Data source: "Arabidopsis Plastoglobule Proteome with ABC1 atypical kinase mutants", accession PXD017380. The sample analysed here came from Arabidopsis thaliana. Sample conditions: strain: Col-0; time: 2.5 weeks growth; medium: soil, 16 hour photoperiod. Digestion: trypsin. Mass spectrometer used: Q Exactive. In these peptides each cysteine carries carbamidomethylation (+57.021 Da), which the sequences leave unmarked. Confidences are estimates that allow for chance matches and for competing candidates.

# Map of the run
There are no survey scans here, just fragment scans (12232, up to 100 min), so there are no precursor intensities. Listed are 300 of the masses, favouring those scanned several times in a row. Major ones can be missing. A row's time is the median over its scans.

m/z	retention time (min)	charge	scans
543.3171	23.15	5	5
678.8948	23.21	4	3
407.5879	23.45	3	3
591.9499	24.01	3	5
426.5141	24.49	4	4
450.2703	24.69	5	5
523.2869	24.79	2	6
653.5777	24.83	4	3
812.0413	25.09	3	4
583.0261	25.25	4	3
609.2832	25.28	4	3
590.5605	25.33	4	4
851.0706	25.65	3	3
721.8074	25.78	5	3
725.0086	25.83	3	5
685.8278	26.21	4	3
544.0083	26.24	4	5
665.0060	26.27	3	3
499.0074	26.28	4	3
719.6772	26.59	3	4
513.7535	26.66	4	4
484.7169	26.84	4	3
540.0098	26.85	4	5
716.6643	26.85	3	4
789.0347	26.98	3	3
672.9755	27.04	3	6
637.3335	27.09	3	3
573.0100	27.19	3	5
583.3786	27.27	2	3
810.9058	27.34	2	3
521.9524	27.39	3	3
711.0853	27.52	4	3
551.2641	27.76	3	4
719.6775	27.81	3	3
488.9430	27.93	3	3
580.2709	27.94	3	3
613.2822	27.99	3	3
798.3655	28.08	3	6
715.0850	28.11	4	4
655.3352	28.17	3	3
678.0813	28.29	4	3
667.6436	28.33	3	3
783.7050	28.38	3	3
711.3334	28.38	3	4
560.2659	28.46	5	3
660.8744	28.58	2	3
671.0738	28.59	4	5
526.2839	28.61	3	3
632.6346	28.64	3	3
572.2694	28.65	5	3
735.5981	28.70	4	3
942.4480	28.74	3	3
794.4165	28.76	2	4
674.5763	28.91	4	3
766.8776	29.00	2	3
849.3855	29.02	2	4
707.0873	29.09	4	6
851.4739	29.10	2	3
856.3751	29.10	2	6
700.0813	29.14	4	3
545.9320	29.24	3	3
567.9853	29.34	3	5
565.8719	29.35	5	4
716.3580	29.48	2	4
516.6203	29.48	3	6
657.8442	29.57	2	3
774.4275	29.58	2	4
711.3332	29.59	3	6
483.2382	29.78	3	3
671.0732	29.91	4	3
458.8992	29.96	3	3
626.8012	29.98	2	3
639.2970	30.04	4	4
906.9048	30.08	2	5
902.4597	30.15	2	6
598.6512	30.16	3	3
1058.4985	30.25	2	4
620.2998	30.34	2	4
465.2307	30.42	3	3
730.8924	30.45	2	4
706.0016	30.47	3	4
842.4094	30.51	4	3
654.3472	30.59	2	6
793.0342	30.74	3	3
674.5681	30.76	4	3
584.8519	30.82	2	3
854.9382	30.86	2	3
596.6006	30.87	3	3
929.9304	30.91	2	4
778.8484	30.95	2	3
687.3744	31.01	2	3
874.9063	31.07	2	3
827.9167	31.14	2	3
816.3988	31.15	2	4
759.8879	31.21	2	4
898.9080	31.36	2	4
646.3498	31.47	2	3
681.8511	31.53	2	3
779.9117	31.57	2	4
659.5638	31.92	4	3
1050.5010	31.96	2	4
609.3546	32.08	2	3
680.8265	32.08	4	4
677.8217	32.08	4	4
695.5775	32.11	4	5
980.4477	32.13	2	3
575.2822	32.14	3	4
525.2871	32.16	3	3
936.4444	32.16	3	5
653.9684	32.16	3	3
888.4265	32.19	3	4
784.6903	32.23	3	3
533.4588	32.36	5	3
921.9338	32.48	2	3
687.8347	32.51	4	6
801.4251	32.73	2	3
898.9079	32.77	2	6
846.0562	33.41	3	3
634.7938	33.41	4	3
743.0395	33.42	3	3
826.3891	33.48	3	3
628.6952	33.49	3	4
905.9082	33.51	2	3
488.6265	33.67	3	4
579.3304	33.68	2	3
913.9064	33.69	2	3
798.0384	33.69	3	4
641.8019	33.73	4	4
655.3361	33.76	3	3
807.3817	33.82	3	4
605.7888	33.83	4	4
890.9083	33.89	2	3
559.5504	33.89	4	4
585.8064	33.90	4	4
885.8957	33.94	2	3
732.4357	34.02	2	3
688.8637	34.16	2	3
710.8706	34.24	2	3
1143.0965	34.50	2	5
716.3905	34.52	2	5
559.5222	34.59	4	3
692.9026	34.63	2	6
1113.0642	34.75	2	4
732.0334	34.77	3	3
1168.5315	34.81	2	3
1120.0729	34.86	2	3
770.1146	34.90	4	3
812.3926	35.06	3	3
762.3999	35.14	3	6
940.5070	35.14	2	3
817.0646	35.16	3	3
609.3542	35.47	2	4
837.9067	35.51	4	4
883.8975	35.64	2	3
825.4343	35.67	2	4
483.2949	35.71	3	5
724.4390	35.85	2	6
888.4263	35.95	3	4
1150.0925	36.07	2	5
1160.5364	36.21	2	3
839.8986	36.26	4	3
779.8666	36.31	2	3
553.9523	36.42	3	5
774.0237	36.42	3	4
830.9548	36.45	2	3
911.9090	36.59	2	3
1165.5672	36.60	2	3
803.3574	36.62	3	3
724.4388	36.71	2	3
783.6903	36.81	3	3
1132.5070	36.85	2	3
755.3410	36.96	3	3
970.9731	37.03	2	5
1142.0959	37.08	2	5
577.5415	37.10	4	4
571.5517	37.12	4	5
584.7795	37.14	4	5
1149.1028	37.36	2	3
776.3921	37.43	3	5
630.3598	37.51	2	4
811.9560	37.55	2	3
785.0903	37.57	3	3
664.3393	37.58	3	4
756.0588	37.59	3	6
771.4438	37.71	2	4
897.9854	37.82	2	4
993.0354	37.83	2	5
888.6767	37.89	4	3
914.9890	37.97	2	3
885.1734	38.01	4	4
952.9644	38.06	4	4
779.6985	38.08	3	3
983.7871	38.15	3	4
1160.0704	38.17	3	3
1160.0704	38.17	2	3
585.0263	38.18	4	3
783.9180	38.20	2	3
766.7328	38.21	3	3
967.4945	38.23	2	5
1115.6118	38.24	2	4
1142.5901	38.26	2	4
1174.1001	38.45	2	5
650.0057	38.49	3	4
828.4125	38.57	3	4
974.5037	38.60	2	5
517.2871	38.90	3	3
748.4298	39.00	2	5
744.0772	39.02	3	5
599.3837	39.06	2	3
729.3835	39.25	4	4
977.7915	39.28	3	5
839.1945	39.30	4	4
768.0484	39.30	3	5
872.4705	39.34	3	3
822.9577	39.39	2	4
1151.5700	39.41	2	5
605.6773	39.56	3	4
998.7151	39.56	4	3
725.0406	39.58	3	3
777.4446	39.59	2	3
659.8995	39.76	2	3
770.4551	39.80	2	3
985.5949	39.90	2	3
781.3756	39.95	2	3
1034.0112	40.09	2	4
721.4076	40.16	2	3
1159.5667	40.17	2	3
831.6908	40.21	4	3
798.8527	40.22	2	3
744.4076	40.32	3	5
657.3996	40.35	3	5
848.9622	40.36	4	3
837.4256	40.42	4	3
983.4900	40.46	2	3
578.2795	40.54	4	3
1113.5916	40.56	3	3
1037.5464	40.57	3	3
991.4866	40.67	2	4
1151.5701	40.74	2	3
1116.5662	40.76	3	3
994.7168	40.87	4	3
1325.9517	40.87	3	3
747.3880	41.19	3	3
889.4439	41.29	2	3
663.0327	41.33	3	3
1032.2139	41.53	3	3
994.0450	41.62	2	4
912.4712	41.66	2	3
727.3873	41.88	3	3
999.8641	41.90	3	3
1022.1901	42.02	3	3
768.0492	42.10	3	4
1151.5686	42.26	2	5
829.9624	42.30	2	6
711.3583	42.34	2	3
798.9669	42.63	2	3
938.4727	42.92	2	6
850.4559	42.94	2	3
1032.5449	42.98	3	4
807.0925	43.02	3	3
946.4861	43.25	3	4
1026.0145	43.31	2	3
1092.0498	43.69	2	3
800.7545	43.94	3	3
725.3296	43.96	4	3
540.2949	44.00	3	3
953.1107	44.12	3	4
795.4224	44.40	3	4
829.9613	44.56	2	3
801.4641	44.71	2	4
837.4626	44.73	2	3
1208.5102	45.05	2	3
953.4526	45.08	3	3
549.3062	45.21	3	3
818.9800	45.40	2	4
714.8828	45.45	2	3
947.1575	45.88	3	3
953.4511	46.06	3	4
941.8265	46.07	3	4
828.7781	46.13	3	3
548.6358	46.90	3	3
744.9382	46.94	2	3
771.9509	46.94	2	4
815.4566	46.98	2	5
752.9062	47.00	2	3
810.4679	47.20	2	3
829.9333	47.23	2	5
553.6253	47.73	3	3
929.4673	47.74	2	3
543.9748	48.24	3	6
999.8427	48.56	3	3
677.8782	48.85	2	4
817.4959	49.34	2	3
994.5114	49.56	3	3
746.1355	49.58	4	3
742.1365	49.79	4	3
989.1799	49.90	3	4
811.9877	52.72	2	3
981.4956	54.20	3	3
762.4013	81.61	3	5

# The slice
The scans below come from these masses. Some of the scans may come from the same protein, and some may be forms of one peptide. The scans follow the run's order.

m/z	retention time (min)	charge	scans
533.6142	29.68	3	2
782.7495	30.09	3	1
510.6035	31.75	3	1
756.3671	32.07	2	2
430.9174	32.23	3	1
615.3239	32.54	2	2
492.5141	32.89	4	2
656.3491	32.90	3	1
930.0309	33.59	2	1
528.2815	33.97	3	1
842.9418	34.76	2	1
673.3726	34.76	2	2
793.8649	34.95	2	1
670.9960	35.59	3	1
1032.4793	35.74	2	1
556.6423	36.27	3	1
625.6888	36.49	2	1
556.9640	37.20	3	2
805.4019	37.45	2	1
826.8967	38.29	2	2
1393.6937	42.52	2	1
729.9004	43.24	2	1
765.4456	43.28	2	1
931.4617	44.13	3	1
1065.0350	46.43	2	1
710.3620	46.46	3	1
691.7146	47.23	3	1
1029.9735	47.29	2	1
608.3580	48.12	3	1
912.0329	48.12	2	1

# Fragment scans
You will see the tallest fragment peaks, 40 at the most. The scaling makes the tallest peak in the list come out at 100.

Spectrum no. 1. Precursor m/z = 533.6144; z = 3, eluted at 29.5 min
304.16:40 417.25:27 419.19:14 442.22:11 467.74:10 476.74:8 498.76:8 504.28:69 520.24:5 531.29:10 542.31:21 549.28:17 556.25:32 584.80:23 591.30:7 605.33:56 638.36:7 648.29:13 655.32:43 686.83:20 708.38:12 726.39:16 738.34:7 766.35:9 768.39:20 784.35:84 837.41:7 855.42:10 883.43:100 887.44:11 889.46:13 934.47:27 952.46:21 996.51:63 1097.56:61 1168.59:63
Best hit: ILGM(+15.99)ATLVEVHDER
Confidence: 0.99
Not ruled out: -
Protein: indole-3-glycerol-phosphate synthase (MIF21.11, Q9LUB2)
Explained peaks:
* 304.16 = y2
* 419.19 = y3
* 442.22 = y7++
* 498.76 = y8++
* 549.28 = y9++
* 556.25 = y4
* 584.80 = y10++
* 655.32 = y5
* 686.83 = y12++
* 766.35 = y6-H2O
* 784.35 = y6
* 883.43 = y7
* 996.51 = y8
* 1097.56 = y9
* 1168.59 = y10

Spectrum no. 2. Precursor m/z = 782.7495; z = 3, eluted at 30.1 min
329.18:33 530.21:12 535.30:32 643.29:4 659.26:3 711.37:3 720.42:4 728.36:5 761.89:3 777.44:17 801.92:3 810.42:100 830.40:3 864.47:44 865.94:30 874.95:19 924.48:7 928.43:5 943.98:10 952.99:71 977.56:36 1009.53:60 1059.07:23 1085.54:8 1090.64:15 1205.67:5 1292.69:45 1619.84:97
Best hit: TQVIGVEPTESDILSGGKPGPHK
Confidence: 0.99
Not ruled out: -
Protein: Cysteine synthase, mitochondrial (OASC, Q43725)
Explained peaks:
* 329.18 = b3
* 530.21 = internal PTESD
* 535.30 = y5
* 643.29 = internal PTESDI
* 711.37 = y14++
* 720.42 = y7
* 761.89 = y15++
* 777.44 = y8
* 801.92 = y16-NH3++
* 810.42 = y16++
* 864.47 = y9
* 865.94 = y17-H2O++
* 874.95 = y17++
* 924.48 = y18++
* 943.98 = y19-H2O++
* 952.99 = y19++
* 977.56 = y10
* 1009.53 = y20++
* 1059.07 = y21++
* 1090.64 = y11
* 1205.67 = y12
* 1292.69 = y13
* 1619.84 = y16

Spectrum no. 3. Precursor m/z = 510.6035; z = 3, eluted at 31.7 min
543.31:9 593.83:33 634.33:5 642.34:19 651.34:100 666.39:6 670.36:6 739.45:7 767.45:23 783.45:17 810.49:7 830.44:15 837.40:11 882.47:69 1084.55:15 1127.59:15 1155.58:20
Best hit: DLDTVRPVVDW(+15.99)AK
Confidence: 0.35
Not ruled out: -
Protein: Chloroplast stem-loop binding protein of 41 kDa a, chloroplastic (CSP41A, Q9LYA9), if the peptide is right
Explained peaks:
* 543.31 = y9++
* 593.83 = y10++
* 634.33 = y5
* 642.34 = y11-H2O++
* 651.34 = y11++
* 830.44 = y7

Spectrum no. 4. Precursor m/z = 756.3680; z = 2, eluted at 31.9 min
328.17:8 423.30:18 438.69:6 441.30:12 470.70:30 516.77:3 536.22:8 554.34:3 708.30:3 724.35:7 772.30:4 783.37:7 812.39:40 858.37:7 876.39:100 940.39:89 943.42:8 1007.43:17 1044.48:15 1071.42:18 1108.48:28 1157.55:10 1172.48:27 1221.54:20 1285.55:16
Best hit: LILTMPASM(+15.99)SM(+15.99)ER
Confidence: 0.90
Not ruled out: -
Protein: Cysteine synthase, mitochondrial (OASC, Q43725)
Explained peaks:
* 423.30 = b4-H2O
* 438.69 = y8-CH4SO++
* 441.30 = b4
* 470.70 = y8++
* 536.22 = y9++
* 554.34 = b5-H2O
* 708.30 = y6-CH4SO
* 772.30 = y6
* 876.39 = y8-CH4SO
* 940.39 = y8
* 1007.43 = y9-CH4SO
* 1071.42 = y9
* 1108.48 = y10-CH4SO
* 1172.48 = y10
* 1285.55 = y11

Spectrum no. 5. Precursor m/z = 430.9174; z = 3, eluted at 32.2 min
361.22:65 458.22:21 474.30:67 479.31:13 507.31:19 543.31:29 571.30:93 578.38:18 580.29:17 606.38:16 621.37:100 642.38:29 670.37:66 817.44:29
Best hit: M(+15.99)RPGLVFLVSR
Confidence: 0.98
Not ruled out: -
Protein: Solanesyl diphosphate synthase 2, chloroplastic (SPS2, Q76FS5)
Explained peaks:
* 361.22 = y3
* 458.22 = b4
* 474.30 = y4
* 507.31 = b5-CH4SO
* 543.31 = a5
* 571.30 = b5
* 606.38 = b6-CH4SO
* 621.37 = y5
* 642.38 = a6
* 670.37 = b6
* 817.44 = b7

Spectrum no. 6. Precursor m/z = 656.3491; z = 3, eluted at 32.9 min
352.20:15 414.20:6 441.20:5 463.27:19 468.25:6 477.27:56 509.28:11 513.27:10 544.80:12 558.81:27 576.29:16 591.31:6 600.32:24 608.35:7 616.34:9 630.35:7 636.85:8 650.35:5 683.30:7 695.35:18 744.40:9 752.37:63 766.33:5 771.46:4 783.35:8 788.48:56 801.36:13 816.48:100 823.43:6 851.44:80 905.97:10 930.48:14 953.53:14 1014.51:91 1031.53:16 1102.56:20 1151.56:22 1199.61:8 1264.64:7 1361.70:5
Best hit: RPPTGPPLHYVGPFEFR
Confidence: 0.99
Not ruled out: -
Protein: indole-3-glycerol-phosphate synthase (MIF21.11, Q9LUB2)
Explained peaks:
* 352.20 = b7++
* 477.27 = b9++
* 509.28 = b5
* 558.81 = b10++
* 576.29 = y9++
* 608.35 = b11++
* 636.85 = b12++
* 650.35 = precursor-H2O+++
* 695.35 = y5
* 752.37 = y6
* 788.48 = a8
* 816.48 = b8
* 823.43 = b15++
* 851.44 = y7
* 905.97 = y16++
* 953.53 = b9
* 1014.51 = y8
* 1151.56 = y9
* 1264.64 = y10
* 1361.70 = y11
Probable second peptide in the scan: IPATWQGIEAAR (2+, m/z 656.86): y6 616.34, y7 744.40, y8 930.48, y9 1031.53, y10 1102.56, y11 1199.61

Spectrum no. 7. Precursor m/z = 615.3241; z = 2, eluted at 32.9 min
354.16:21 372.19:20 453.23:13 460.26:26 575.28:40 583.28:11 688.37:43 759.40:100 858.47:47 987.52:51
Best hit: ELEVAIDAVDR
Confidence: 0.99
Not ruled out: -
Protein: Putative 3'(2'),5'-bisphosphate nucleotidase, mitochondrial (At4g05090, Q9M0Y6)
Explained peaks:
* 354.16 = b3-H2O
* 372.19 = y3-NH3
* 453.23 = b4-H2O
* 460.26 = y4
* 575.28 = y5
* 688.37 = y6
* 759.40 = y7
* 858.47 = y8
* 987.52 = y9

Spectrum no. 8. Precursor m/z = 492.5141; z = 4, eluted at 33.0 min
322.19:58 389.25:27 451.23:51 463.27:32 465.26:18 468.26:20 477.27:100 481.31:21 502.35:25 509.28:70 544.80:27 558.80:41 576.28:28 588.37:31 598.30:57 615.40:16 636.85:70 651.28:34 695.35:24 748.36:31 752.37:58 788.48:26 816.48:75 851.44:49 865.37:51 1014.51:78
The same neutral mass as scan 6, in a different charge state and at about the same time. Shared peaks include scan 6's b9++, b10++, b12++, y5, y6, y7, y8 and y9++.
Best hit: RPPTGPPLHYVGPFEFR
Confidence: 0.99
Not ruled out: -
Protein: indole-3-glycerol-phosphate synthase (MIF21.11, Q9LUB2)
Explained peaks:
* 322.19 = y2
* 451.23 = y3
* 468.26 = b9-H2O++
* 477.27 = b9++
* 509.28 = b5
* 558.80 = b10++
* 576.28 = y9++
* 598.30 = y4
* 636.85 = b12++
* 695.35 = y5
* 752.37 = y6
* 788.48 = a8
* 816.48 = b8
* 851.44 = y7
* 1014.51 = y8

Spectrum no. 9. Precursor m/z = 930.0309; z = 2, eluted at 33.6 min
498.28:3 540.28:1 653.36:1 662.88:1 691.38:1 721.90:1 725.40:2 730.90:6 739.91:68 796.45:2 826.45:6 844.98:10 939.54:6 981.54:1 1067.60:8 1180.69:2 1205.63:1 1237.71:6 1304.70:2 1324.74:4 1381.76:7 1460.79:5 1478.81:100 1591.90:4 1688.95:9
Best hit: AVPIPGSGLQLTNISHVR
Confidence: 0.99
Not ruled out: -
Protein: Chloroplast stem-loop binding protein of 41 kDa a, chloroplastic (CSP41A, Q9LYA9)
Explained peaks:
* 498.28 = y4
* 540.28 = internal PGSGLQ
* 662.88 = y12++
* 691.38 = y13++
* 725.40 = y6
* 730.90 = y14-H2O++
* 739.91 = y14++
* 796.45 = y15++
* 826.45 = y7
* 844.98 = y16++
* 939.54 = y8
* 1067.60 = y9
* 1180.69 = y10
* 1237.71 = y11
* 1324.74 = y12
* 1381.76 = y13
* 1460.79 = y14-H2O
* 1478.81 = y14
* 1591.90 = y15
* 1688.95 = y16

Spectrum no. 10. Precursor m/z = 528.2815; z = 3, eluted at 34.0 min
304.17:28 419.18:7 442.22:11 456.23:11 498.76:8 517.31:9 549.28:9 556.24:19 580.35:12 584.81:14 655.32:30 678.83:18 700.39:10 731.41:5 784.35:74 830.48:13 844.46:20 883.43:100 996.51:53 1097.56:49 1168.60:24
Against scan 1, this peptide measures about 16.00 Da lighter. The peaks in common include that scan's y7, y7++, y8, y8++, y9, y9++, y10 and y10++. Moved by the same mass, divided by the ion's charge: that scan's y12++ to 678.83.
Best hit: ILGMATLVEVHDER
Confidence: 0.99
Not ruled out: -
Protein: indole-3-glycerol-phosphate synthase (MIF21.11, Q9LUB2)
Explained peaks:
* 419.18 = y3
* 442.22 = y7++
* 498.76 = y8++
* 549.28 = y9++
* 556.24 = y4
* 584.81 = y10++
* 655.32 = y5
* 678.83 = y12++
* 784.35 = y6
* 883.43 = y7
* 996.51 = y8
* 1097.56 = y9
* 1168.60 = y10

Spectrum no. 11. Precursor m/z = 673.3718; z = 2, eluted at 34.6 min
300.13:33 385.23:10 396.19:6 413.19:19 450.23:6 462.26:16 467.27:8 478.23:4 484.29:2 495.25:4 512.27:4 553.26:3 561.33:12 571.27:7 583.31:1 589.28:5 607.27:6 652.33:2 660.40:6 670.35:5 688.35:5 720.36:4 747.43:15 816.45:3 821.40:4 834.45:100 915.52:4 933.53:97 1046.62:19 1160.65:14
Best hit: ANNLVSSVVSEVK
Confidence: 0.99
Not ruled out: -
Protein: Putative 3'(2'),5'-bisphosphate nucleotidase, mitochondrial (At4g05090, Q9M0Y6)
Explained peaks:
* 300.13 = b3
* 396.19 = b4-NH3
* 462.26 = y4
* 467.27 = y9++
* 484.29 = a5
* 495.25 = b5-NH3
* 512.27 = b5
* 561.33 = y5
* 660.40 = y6
* 747.43 = y7
* 816.45 = y8-H2O
* 834.45 = y8
* 915.52 = y9-H2O
* 933.53 = y9
* 1046.62 = y10
* 1160.65 = y11

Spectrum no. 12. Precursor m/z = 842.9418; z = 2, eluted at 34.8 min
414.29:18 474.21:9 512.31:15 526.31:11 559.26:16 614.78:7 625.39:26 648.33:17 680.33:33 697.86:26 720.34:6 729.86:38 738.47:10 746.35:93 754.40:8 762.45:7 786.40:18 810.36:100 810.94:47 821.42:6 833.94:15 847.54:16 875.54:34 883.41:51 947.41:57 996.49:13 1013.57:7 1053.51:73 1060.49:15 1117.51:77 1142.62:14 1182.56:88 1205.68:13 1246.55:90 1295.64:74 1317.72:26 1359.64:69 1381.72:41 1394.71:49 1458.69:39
Best hit: ILVIEGLHPM(+15.99)FDER
Confidence: 0.99
Not ruled out: -
Protein: Phosphoribulokinase, chloroplastic (At1g32060, P25697)
Explained peaks:
* 474.21 = y7++
* 559.26 = y9++
* 614.78 = y10-H2O++
* 625.39 = b6
* 648.33 = y11-CH4SO++
* 680.33 = y11++
* 697.86 = y12-CH4SO++
* 729.86 = y12++
* 738.47 = b7
* 746.35 = y6-CH4SO
* 754.40 = y13-CH4SO++
* 786.40 = y13++
* 810.36 = y6
* 810.94 = precursor-CH4SO++
* 833.94 = precursor-H2O++
* 847.54 = a8
* 875.54 = b8
* 883.41 = y7-CH4SO
* 947.41 = y7
* 996.49 = y8-CH4SO
* 1053.51 = y9-CH4SO
* 1060.49 = y8
* 1117.51 = y9
* 1182.56 = y10-CH4SO
* 1246.55 = y10
* 1295.64 = y11-CH4SO
* 1317.72 = b12-CH4SO
* 1359.64 = y11
* 1381.72 = b12
* 1394.71 = y12-CH4SO

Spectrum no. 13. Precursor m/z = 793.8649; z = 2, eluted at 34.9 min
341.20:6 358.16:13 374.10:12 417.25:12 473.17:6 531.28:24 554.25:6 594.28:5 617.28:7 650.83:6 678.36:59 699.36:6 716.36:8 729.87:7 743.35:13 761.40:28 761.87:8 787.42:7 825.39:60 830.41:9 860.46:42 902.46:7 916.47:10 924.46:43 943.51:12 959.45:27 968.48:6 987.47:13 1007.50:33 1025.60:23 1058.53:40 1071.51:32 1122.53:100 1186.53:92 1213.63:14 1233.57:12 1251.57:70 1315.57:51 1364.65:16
Best hit: SALEDM(+15.99)VM(+15.99)FNLER
Confidence: 0.99
Not ruled out: -
Protein: Solanesyl diphosphate synthase 2, chloroplastic (SPS2, Q76FS5)
Explained peaks:
* 358.16 = internal LED
* 417.25 = y3
* 531.28 = y4
* 678.36 = y5
* 825.39 = y6
* 860.46 = y7-CH4SO
* 924.46 = y7
* 1007.50 = y8-CH4SO
* 1071.51 = y8
* 1122.53 = y9-CH4SO
* 1186.53 = y9
* 1251.57 = y10-CH4SO
* 1315.57 = y10

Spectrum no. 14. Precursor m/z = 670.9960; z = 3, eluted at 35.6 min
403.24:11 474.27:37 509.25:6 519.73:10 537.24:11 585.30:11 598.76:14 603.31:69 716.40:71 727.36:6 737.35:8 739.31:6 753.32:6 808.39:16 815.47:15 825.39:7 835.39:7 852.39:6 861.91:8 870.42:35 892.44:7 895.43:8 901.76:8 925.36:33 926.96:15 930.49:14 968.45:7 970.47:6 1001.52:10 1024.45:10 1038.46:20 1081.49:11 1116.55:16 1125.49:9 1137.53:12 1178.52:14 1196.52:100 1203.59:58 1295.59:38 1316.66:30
Best hit: ASIGDNHLSDADVLEAIDR
Confidence: 0.99
Not ruled out: -
Protein: Putative 3'(2'),5'-bisphosphate nucleotidase, mitochondrial (At4g05090, Q9M0Y6)
Explained peaks:
* 403.24 = y3
* 474.27 = y4
* 585.30 = y5-H2O
* 598.76 = b12++
* 603.31 = y5
* 716.40 = y6
* 727.36 = y13++
* 808.39 = b8
* 815.47 = y7
* 861.91 = y16-NH3++
* 870.42 = y16++
* 895.43 = b9
* 926.96 = y17++
* 930.49 = y8
* 970.47 = y18++
* 1001.52 = y9
* 1081.49 = b11
* 1116.55 = y10
* 1178.52 = b12-H2O
* 1196.52 = b12
* 1203.59 = y11
* 1295.59 = b13
* 1316.66 = y12

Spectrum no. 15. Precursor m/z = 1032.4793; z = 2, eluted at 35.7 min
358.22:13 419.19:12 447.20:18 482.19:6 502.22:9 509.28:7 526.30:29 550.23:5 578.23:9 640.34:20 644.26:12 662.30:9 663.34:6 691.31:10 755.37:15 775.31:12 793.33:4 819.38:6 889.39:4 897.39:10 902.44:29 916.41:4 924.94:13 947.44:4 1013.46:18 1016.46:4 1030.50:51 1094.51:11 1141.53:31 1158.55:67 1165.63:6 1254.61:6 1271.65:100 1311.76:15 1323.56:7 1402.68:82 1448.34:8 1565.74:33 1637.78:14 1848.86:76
Best hit: NTPDAYMLQQFDNPANPK
Confidence: 0.99
Not ruled out: -
Protein: Cysteine synthase, mitochondrial (OASC, Q43725)
Explained peaks:
* 358.22 = y3
* 482.19 = b5-NH3
* 509.28 = y5-NH3
* 526.30 = y5
* 578.23 = internal PDAYM
* 640.34 = y6
* 644.26 = b6-H2O
* 691.31 = internal PDAYML
* 755.37 = y7
* 775.31 = b7-H2O
* 793.33 = b7
* 889.39 = b8-NH3
* 902.44 = y8
* 916.41 = y16-NH3++
* 924.94 = y16++
* 1013.46 = y9-NH3
* 1016.46 = b9-H2O
* 1030.50 = y9
* 1141.53 = y10-NH3
* 1158.55 = y10
* 1254.61 = y11-NH3
* 1271.65 = y11
* 1402.68 = y12
* 1565.74 = y13
* 1848.86 = y16

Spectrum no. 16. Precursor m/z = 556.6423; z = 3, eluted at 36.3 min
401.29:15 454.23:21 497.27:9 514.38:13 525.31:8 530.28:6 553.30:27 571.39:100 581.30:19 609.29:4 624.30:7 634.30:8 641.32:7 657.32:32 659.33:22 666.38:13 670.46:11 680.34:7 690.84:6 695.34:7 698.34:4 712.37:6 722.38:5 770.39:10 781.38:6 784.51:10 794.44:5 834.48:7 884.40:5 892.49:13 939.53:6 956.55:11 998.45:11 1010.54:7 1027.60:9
Best hit: ILDNGQAGDNVGLLLR
Confidence: 0.90
Not ruled out: -
Protein: Elongation factor Tu, mitochondrial (TUFA, Q9ZT91)
Explained peaks:
* 401.29 = y3
* 514.38 = y4
* 571.39 = y5
* 624.30 = b6-NH3
* 641.32 = b6
* 670.46 = y6
* 695.34 = b7-NH3
* 712.37 = b7
* 784.51 = y7
* 884.40 = b9
* 939.53 = y9-NH3
* 956.55 = y9
* 998.45 = b10
* 1027.60 = y10

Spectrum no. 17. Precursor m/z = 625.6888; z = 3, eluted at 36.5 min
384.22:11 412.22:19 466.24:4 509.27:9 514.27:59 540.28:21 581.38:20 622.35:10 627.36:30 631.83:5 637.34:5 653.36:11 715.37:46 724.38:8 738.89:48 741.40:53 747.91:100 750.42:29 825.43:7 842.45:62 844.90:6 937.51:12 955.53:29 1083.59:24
Best hit: AVPIPGSGLQLTNISH(+15.99)VR
Confidence: 0.35
Not ruled out: -
Protein: Chloroplast stem-loop binding protein of 41 kDa a, chloroplastic (CSP41A, Q9LYA9), if the peptide is right
Explained peaks:
* 514.27 = y4
* 540.28 = internal PGSGLQ
* 622.35 = b7
* 627.36 = y5
* 724.38 = y6-NH3
* 738.89 = y14-H2O++
* 741.40 = y6
* 747.91 = y14++
* 825.43 = y7-NH3
* 842.45 = y7
* 937.51 = y8-H2O
* 955.53 = y8
* 1083.59 = y9

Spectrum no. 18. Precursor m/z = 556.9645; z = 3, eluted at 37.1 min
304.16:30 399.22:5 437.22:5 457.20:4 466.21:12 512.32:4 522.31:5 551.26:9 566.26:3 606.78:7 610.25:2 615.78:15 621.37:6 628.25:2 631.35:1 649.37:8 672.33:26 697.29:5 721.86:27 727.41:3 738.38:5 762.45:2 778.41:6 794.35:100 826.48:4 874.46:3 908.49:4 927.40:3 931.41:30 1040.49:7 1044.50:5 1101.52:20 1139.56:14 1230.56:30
Compared with scan 12, this peptide measures about 16.00 Da lighter. Shifted by that mass, divided by the ion's charge: that scan's y6 to 794.35, y7 to 931.41, y7++ to 466.21, y8 to 1044.50, y9 to 1101.52.
Best hit: ILVIEGLHPMFDER
Confidence: 0.99
Not ruled out: -
Protein: Phosphoribulokinase, chloroplastic (At1g32060, P25697)
Explained peaks:
* 304.16 = y2
* 399.22 = internal VIEG
* 437.22 = internal EGLH
* 457.20 = y7-H2O++
* 466.21 = y7++
* 551.26 = y9++
* 566.26 = y4
* 606.78 = y10-H2O++
* 615.78 = y10++
* 672.33 = y11++
* 697.29 = y5
* 721.86 = y12++
* 778.41 = y13++
* 794.35 = y6
* 931.41 = y7
* 1044.50 = y8
* 1101.52 = y9
* 1230.56 = y10

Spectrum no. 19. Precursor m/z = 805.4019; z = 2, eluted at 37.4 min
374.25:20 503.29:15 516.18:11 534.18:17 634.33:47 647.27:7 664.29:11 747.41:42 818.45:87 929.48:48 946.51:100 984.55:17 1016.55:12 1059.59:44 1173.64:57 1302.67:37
Best hit: GSYENLQAIMEAGVK
Confidence: 0.99
Not ruled out: -
Protein: indole-3-glycerol-phosphate synthase (MIF21.11, Q9LUB2)
Explained peaks:
* 503.29 = y5
* 534.18 = b5-NH3
* 634.33 = y6
* 647.27 = b6-NH3
* 664.29 = b6
* 747.41 = y7
* 818.45 = y8
* 929.48 = y9-NH3
* 946.51 = y9
* 1059.59 = y10
* 1173.64 = y11
* 1302.67 = y12

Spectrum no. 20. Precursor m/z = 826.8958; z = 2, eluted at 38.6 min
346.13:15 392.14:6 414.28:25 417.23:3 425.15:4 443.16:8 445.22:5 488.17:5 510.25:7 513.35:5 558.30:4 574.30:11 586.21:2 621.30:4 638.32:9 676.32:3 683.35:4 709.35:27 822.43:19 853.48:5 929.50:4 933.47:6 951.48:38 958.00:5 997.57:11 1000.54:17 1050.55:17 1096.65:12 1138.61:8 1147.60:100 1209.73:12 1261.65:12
Best hit: EDFNPVEIAQAYEK
Confidence: 0.99
Not ruled out: -
Protein: indole-3-glycerol-phosphate synthase (MIF21.11, Q9LUB2)
Explained peaks:
* 392.14 = b3
* 488.17 = b4-H2O
* 510.25 = y4
* 574.30 = y10++
* 586.21 = b5-NH3
* 621.30 = y5-NH3
* 638.32 = y5
* 709.35 = y6
* 822.43 = y7
* 933.47 = y8-H2O
* 951.48 = y8
* 1050.55 = y9
* 1147.60 = y10
* 1261.65 = y11
Probable second peptide in the scan: AVSIKPEAGVEGLNIADNAAQLIGK (3+, m/z 826.79): b9 853.48, y9 929.50, y10 1000.54, b12 1138.61

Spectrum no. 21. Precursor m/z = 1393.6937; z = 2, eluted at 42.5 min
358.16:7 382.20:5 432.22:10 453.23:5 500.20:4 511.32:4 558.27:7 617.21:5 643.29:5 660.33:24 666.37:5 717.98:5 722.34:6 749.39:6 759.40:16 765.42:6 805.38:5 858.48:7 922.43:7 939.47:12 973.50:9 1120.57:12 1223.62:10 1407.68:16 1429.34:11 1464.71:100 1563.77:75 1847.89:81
Best hit: TVWGNPANVANVVGGETFDVVLDNNGK
Confidence: 0.90
Not ruled out: -
Protein: Chloroplast stem-loop binding protein of 41 kDa a, chloroplastic (CSP41A, Q9LYA9)
Explained peaks:
* 432.22 = y4
* 558.27 = b5
* 660.33 = y6
* 759.40 = y7
* 858.48 = y8
* 922.43 = b9-NH3
* 939.47 = b9
* 973.50 = y9
* 1120.57 = y10
* 1223.62 = b12
* 1407.68 = y13
* 1464.71 = y14
* 1563.77 = y15
* 1847.89 = y18

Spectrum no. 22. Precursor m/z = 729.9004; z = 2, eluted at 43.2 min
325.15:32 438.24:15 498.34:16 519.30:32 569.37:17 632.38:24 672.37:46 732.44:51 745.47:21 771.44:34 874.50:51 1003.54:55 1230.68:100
Best hit: EVGGLEELLLQMK
Confidence: 0.99
Not ruled out: -
Protein: Leucoanthocyanidin dioxygenase (LDOX, Q96323)
Explained peaks:
* 325.15 = b4-H2O
* 438.24 = b5-H2O
* 519.30 = y4
* 632.38 = y5
* 745.47 = y6
* 874.50 = y7
* 1003.54 = y8
* 1230.68 = y11

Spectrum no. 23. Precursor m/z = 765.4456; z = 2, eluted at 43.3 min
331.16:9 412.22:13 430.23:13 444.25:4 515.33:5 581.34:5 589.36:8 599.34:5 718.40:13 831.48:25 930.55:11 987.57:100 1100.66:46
Best hit: IDRRLYIGLPDAK
Confidence: 0.90
Not ruled out: -
Protein: ATP-dependent zinc metalloprotease FTSH 12, chloroplastic (FTSH12, Q9SAJ3)
Explained peaks:
* 412.22 = y4-H2O
* 430.23 = y4
* 589.36 = internal RRLY
* 930.55 = b7
* 987.57 = b8
* 1100.66 = b9

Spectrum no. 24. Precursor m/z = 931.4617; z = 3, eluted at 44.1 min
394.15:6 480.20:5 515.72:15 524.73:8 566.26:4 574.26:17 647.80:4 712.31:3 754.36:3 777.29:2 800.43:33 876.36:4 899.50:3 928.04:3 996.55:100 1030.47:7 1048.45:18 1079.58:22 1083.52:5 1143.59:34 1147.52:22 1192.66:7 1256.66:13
Best hit: M(+31.99)VMPGDNVTAVFELIM(+15.99)PVPLETGQR
Confidence: 0.25
Not ruled out: MVM(+31.99)PGDNVTAVFELIM(+15.99)PVPLETGQR (0.10)
The peaks do not settle the modification site.
Protein: Elongation factor Tu, mitochondrial (TUFA, Q9ZT91), if the peptide is right
Explained peaks (first sequence):
* 394.15 = b3
* 777.29 = b7
* 800.43 = y7
* 876.36 = b8
* 899.50 = y8
* 996.55 = y9
* 1048.45 = b10
* 1079.58 = y10-CH4SO
* 1143.59 = y10
* 1147.52 = b11
* 1256.66 = y11

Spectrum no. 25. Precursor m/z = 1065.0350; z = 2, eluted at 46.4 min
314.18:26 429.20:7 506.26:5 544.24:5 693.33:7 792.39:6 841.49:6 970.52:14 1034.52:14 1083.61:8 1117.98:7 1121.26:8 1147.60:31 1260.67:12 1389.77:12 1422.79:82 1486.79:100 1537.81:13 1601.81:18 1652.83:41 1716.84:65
Best hit: VDVVDDPELLELVEM(+15.99)ELR
Confidence: 0.90
Not ruled out: -
Protein: Elongation factor Tu, mitochondrial (TUFA, Q9ZT91)
Explained peaks:
* 429.20 = internal DVVD
* 693.33 = y5
* 792.39 = y6
* 970.52 = y8-CH4SO
* 1034.52 = y8
* 1083.61 = y9-CH4SO
* 1147.60 = y9
* 1422.79 = y12-CH4SO
* 1486.79 = y12
* 1537.81 = y13-CH4SO
* 1601.81 = y13
* 1716.84 = y14

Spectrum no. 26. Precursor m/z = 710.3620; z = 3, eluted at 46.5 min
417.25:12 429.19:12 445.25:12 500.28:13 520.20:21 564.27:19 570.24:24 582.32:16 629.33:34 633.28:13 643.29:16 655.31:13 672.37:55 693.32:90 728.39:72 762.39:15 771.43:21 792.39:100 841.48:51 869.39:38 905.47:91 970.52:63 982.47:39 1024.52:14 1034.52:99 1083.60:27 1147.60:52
Same neutral mass as scan 25, in a different charge state and at about the same time. Shared peaks include that scan's y5, y6, y8 and y9.
Best hit: VDVVDDPELLELVEM(+15.99)ELR
Confidence: 0.99
Not ruled out: -
Protein: Elongation factor Tu, mitochondrial (TUFA, Q9ZT91)
Explained peaks:
* 417.25 = y3
* 429.19 = internal DVVD
* 500.28 = y4-CH4SO
* 564.27 = y4
* 629.33 = y5-CH4SO
* 643.29 = b6
* 693.32 = y5
* 728.39 = y6-CH4SO
* 792.39 = y6
* 841.48 = y7-CH4SO
* 869.39 = b8
* 905.47 = y7
* 970.52 = y8-CH4SO
* 982.47 = b9
* 1034.52 = y8
* 1083.60 = y9-CH4SO
* 1147.60 = y9

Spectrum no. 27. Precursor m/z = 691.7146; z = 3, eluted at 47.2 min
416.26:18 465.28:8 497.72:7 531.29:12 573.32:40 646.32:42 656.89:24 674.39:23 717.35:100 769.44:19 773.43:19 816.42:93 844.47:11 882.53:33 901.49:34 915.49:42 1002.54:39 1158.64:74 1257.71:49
Best hit: KPISLETLFEVVADDLQR
Confidence: 0.90
Not ruled out: -
Protein: Solanesyl diphosphate synthase 2, chloroplastic (SPS2, Q76FS5)
Explained peaks:
* 416.26 = y3
* 531.29 = y4
* 646.32 = y5
* 717.35 = y6
* 769.44 = b7
* 816.42 = y7
* 882.53 = b8
* 915.49 = y8
* 1158.64 = b10
* 1257.71 = b11

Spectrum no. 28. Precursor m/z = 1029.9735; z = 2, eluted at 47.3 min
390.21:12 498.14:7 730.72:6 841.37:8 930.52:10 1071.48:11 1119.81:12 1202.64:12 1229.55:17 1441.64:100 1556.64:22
Best hit: LFEIDPDGTVMAFADMMR
Confidence: 0.90
Not ruled out: -
Protein: Stearoyl-[acyl-carrier-protein] 9-desaturase 7, chloroplastic (FAB2, O22832)
Explained peaks:
* 390.21 = b3
* 841.37 = y7
* 1071.48 = y9
* 1229.55 = y11
* 1441.64 = y13
* 1556.64 = y14

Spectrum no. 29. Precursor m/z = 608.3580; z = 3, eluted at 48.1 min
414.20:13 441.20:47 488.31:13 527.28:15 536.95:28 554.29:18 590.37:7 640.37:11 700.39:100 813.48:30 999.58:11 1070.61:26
Best hit: GADAVLLIASVLPDLDIK
Confidence: 0.90
Not ruled out: -
Protein: indole-3-glycerol-phosphate synthase (MIF21.11, Q9LUB2)
Explained peaks:
* 414.20 = b5
* 441.20 = internal PDLD
* 488.31 = y4
* 527.28 = b6
* 554.29 = internal PDLDI
* 640.37 = b7
* 700.39 = y6
* 813.48 = y7
* 999.58 = y9
* 1070.61 = y10

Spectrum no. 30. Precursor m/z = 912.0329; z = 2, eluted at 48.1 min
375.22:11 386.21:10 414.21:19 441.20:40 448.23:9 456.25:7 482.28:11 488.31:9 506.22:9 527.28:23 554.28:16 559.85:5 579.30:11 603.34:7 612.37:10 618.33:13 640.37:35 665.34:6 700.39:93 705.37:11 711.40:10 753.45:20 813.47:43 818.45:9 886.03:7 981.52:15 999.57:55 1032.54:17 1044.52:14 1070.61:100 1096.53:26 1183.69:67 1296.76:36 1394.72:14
The same neutral mass as scan 29, in a different charge state and at about the same time. Recurring here: that scan's b6, b7, y4, y6, y7, y9 and y10.
Best hit: GADAVLLIASVLPDLDIK
Confidence: 0.99
Not ruled out: -
Protein: indole-3-glycerol-phosphate synthase (MIF21.11, Q9LUB2)
Explained peaks:
* 375.22 = y3
* 441.20 = internal PDLD
* 488.31 = y4
* 527.28 = b6
* 603.34 = y5
* 640.37 = b7
* 700.39 = y6
* 753.45 = b8
* 813.47 = y7
* 999.57 = y9
* 1070.61 = y10
* 1183.69 = y11
* 1296.76 = y12

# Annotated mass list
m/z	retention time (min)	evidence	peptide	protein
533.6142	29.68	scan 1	ILGM(+15.99)ATLVEVHDER	MIF21.11
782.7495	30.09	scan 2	TQVIGVEPTESDILSGGKPGPHK	OASC
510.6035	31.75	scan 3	DLDTVRPVVDW(+15.99)AK (only a guess)	CSP41A, if the peptide is right
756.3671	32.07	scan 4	LILTMPASM(+15.99)SM(+15.99)ER	OASC
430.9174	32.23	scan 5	M(+15.99)RPGLVFLVSR	SPS2
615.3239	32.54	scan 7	ELEVAIDAVDR	At4g05090
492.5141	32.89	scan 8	RPPTGPPLHYVGPFEFR	MIF21.11
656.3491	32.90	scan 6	RPPTGPPLHYVGPFEFR	MIF21.11
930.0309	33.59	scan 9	AVPIPGSGLQLTNISHVR	CSP41A
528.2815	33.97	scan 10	ILGMATLVEVHDER	MIF21.11
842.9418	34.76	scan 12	ILVIEGLHPM(+15.99)FDER	At1g32060
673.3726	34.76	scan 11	ANNLVSSVVSEVK	At4g05090
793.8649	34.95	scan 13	SALEDM(+15.99)VM(+15.99)FNLER	SPS2
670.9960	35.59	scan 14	ASIGDNHLSDADVLEAIDR	At4g05090
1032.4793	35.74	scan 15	NTPDAYMLQQFDNPANPK	OASC
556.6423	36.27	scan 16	ILDNGQAGDNVGLLLR	TUFA
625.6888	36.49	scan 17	AVPIPGSGLQLTNISH(+15.99)VR (only a guess)	CSP41A, if the peptide is right
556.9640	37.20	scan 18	ILVIEGLHPMFDER	At1g32060
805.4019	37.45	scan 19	GSYENLQAIMEAGVK	MIF21.11
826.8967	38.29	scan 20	EDFNPVEIAQAYEK	MIF21.11
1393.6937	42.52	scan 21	TVWGNPANVANVVGGETFDVVLDNNGK	CSP41A
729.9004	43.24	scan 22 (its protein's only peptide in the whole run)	EVGGLEELLLQMK	LDOX (rests on one peptide)
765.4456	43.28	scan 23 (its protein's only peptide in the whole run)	IDRRLYIGLPDAK	FTSH12 (rests on one peptide)
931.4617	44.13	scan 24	M(+31.99)VMPGDNVTAVFELIM(+15.99)PVPLETGQR (only a guess)	TUFA, if the peptide is right
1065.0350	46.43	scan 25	VDVVDDPELLELVEM(+15.99)ELR	TUFA
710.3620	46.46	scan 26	VDVVDDPELLELVEM(+15.99)ELR	TUFA
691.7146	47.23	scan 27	KPISLETLFEVVADDLQR	SPS2
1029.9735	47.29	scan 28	LFEIDPDGTVMAFADMMR	FAB2
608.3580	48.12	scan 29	GADAVLLIASVLPDLDIK	MIF21.11
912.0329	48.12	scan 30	GADAVLLIASVLPDLDIK	MIF21.11

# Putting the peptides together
- Scans 1, 6, 8, 10, 19, 20, 29 and 30: 5 peptides of indole-3-glycerol-phosphate synthase (MIF21.11, Q9LUB2). These scans cover residues 80-96, 176-189, 206-220, 242-259 and 267-280 of its 379 residues.
- Scans 2, 4 and 15: 3 peptides of Cysteine synthase, mitochondrial (OASC, Q43725). These scans cover residues 201-213, 246-263 and 308-330 of its 430 residues.
- Scans 5, 13 and 27: 3 peptides of Solanesyl diphosphate synthase 2, chloroplastic (SPS2, Q76FS5). These scans cover residues 91-108, 139-149 and 403-415 of its 417 residues.
- Scans 7, 11 and 14: 3 peptides of Putative 3'(2'),5'-bisphosphate nucleotidase, mitochondrial (At4g05090, Q9M0Y6). These scans cover residues 49-59, 122-134 and 137-155 of its 397 residues.
- Scans 9 and 21: 2 peptides of Chloroplast stem-loop binding protein of 41 kDa a, chloroplastic (CSP41A, Q9LYA9). These scans cover residues 141-167 and 260-277 of its 406 residues. Scans 3 and 17 may belong here too.
- Scans 16, 25 and 26: 2 peptides of Elongation factor Tu, mitochondrial (TUFA, Q9ZT91). These scans cover residues 193-210 and 325-340 of its 454 residues. Scan 24 may belong here too.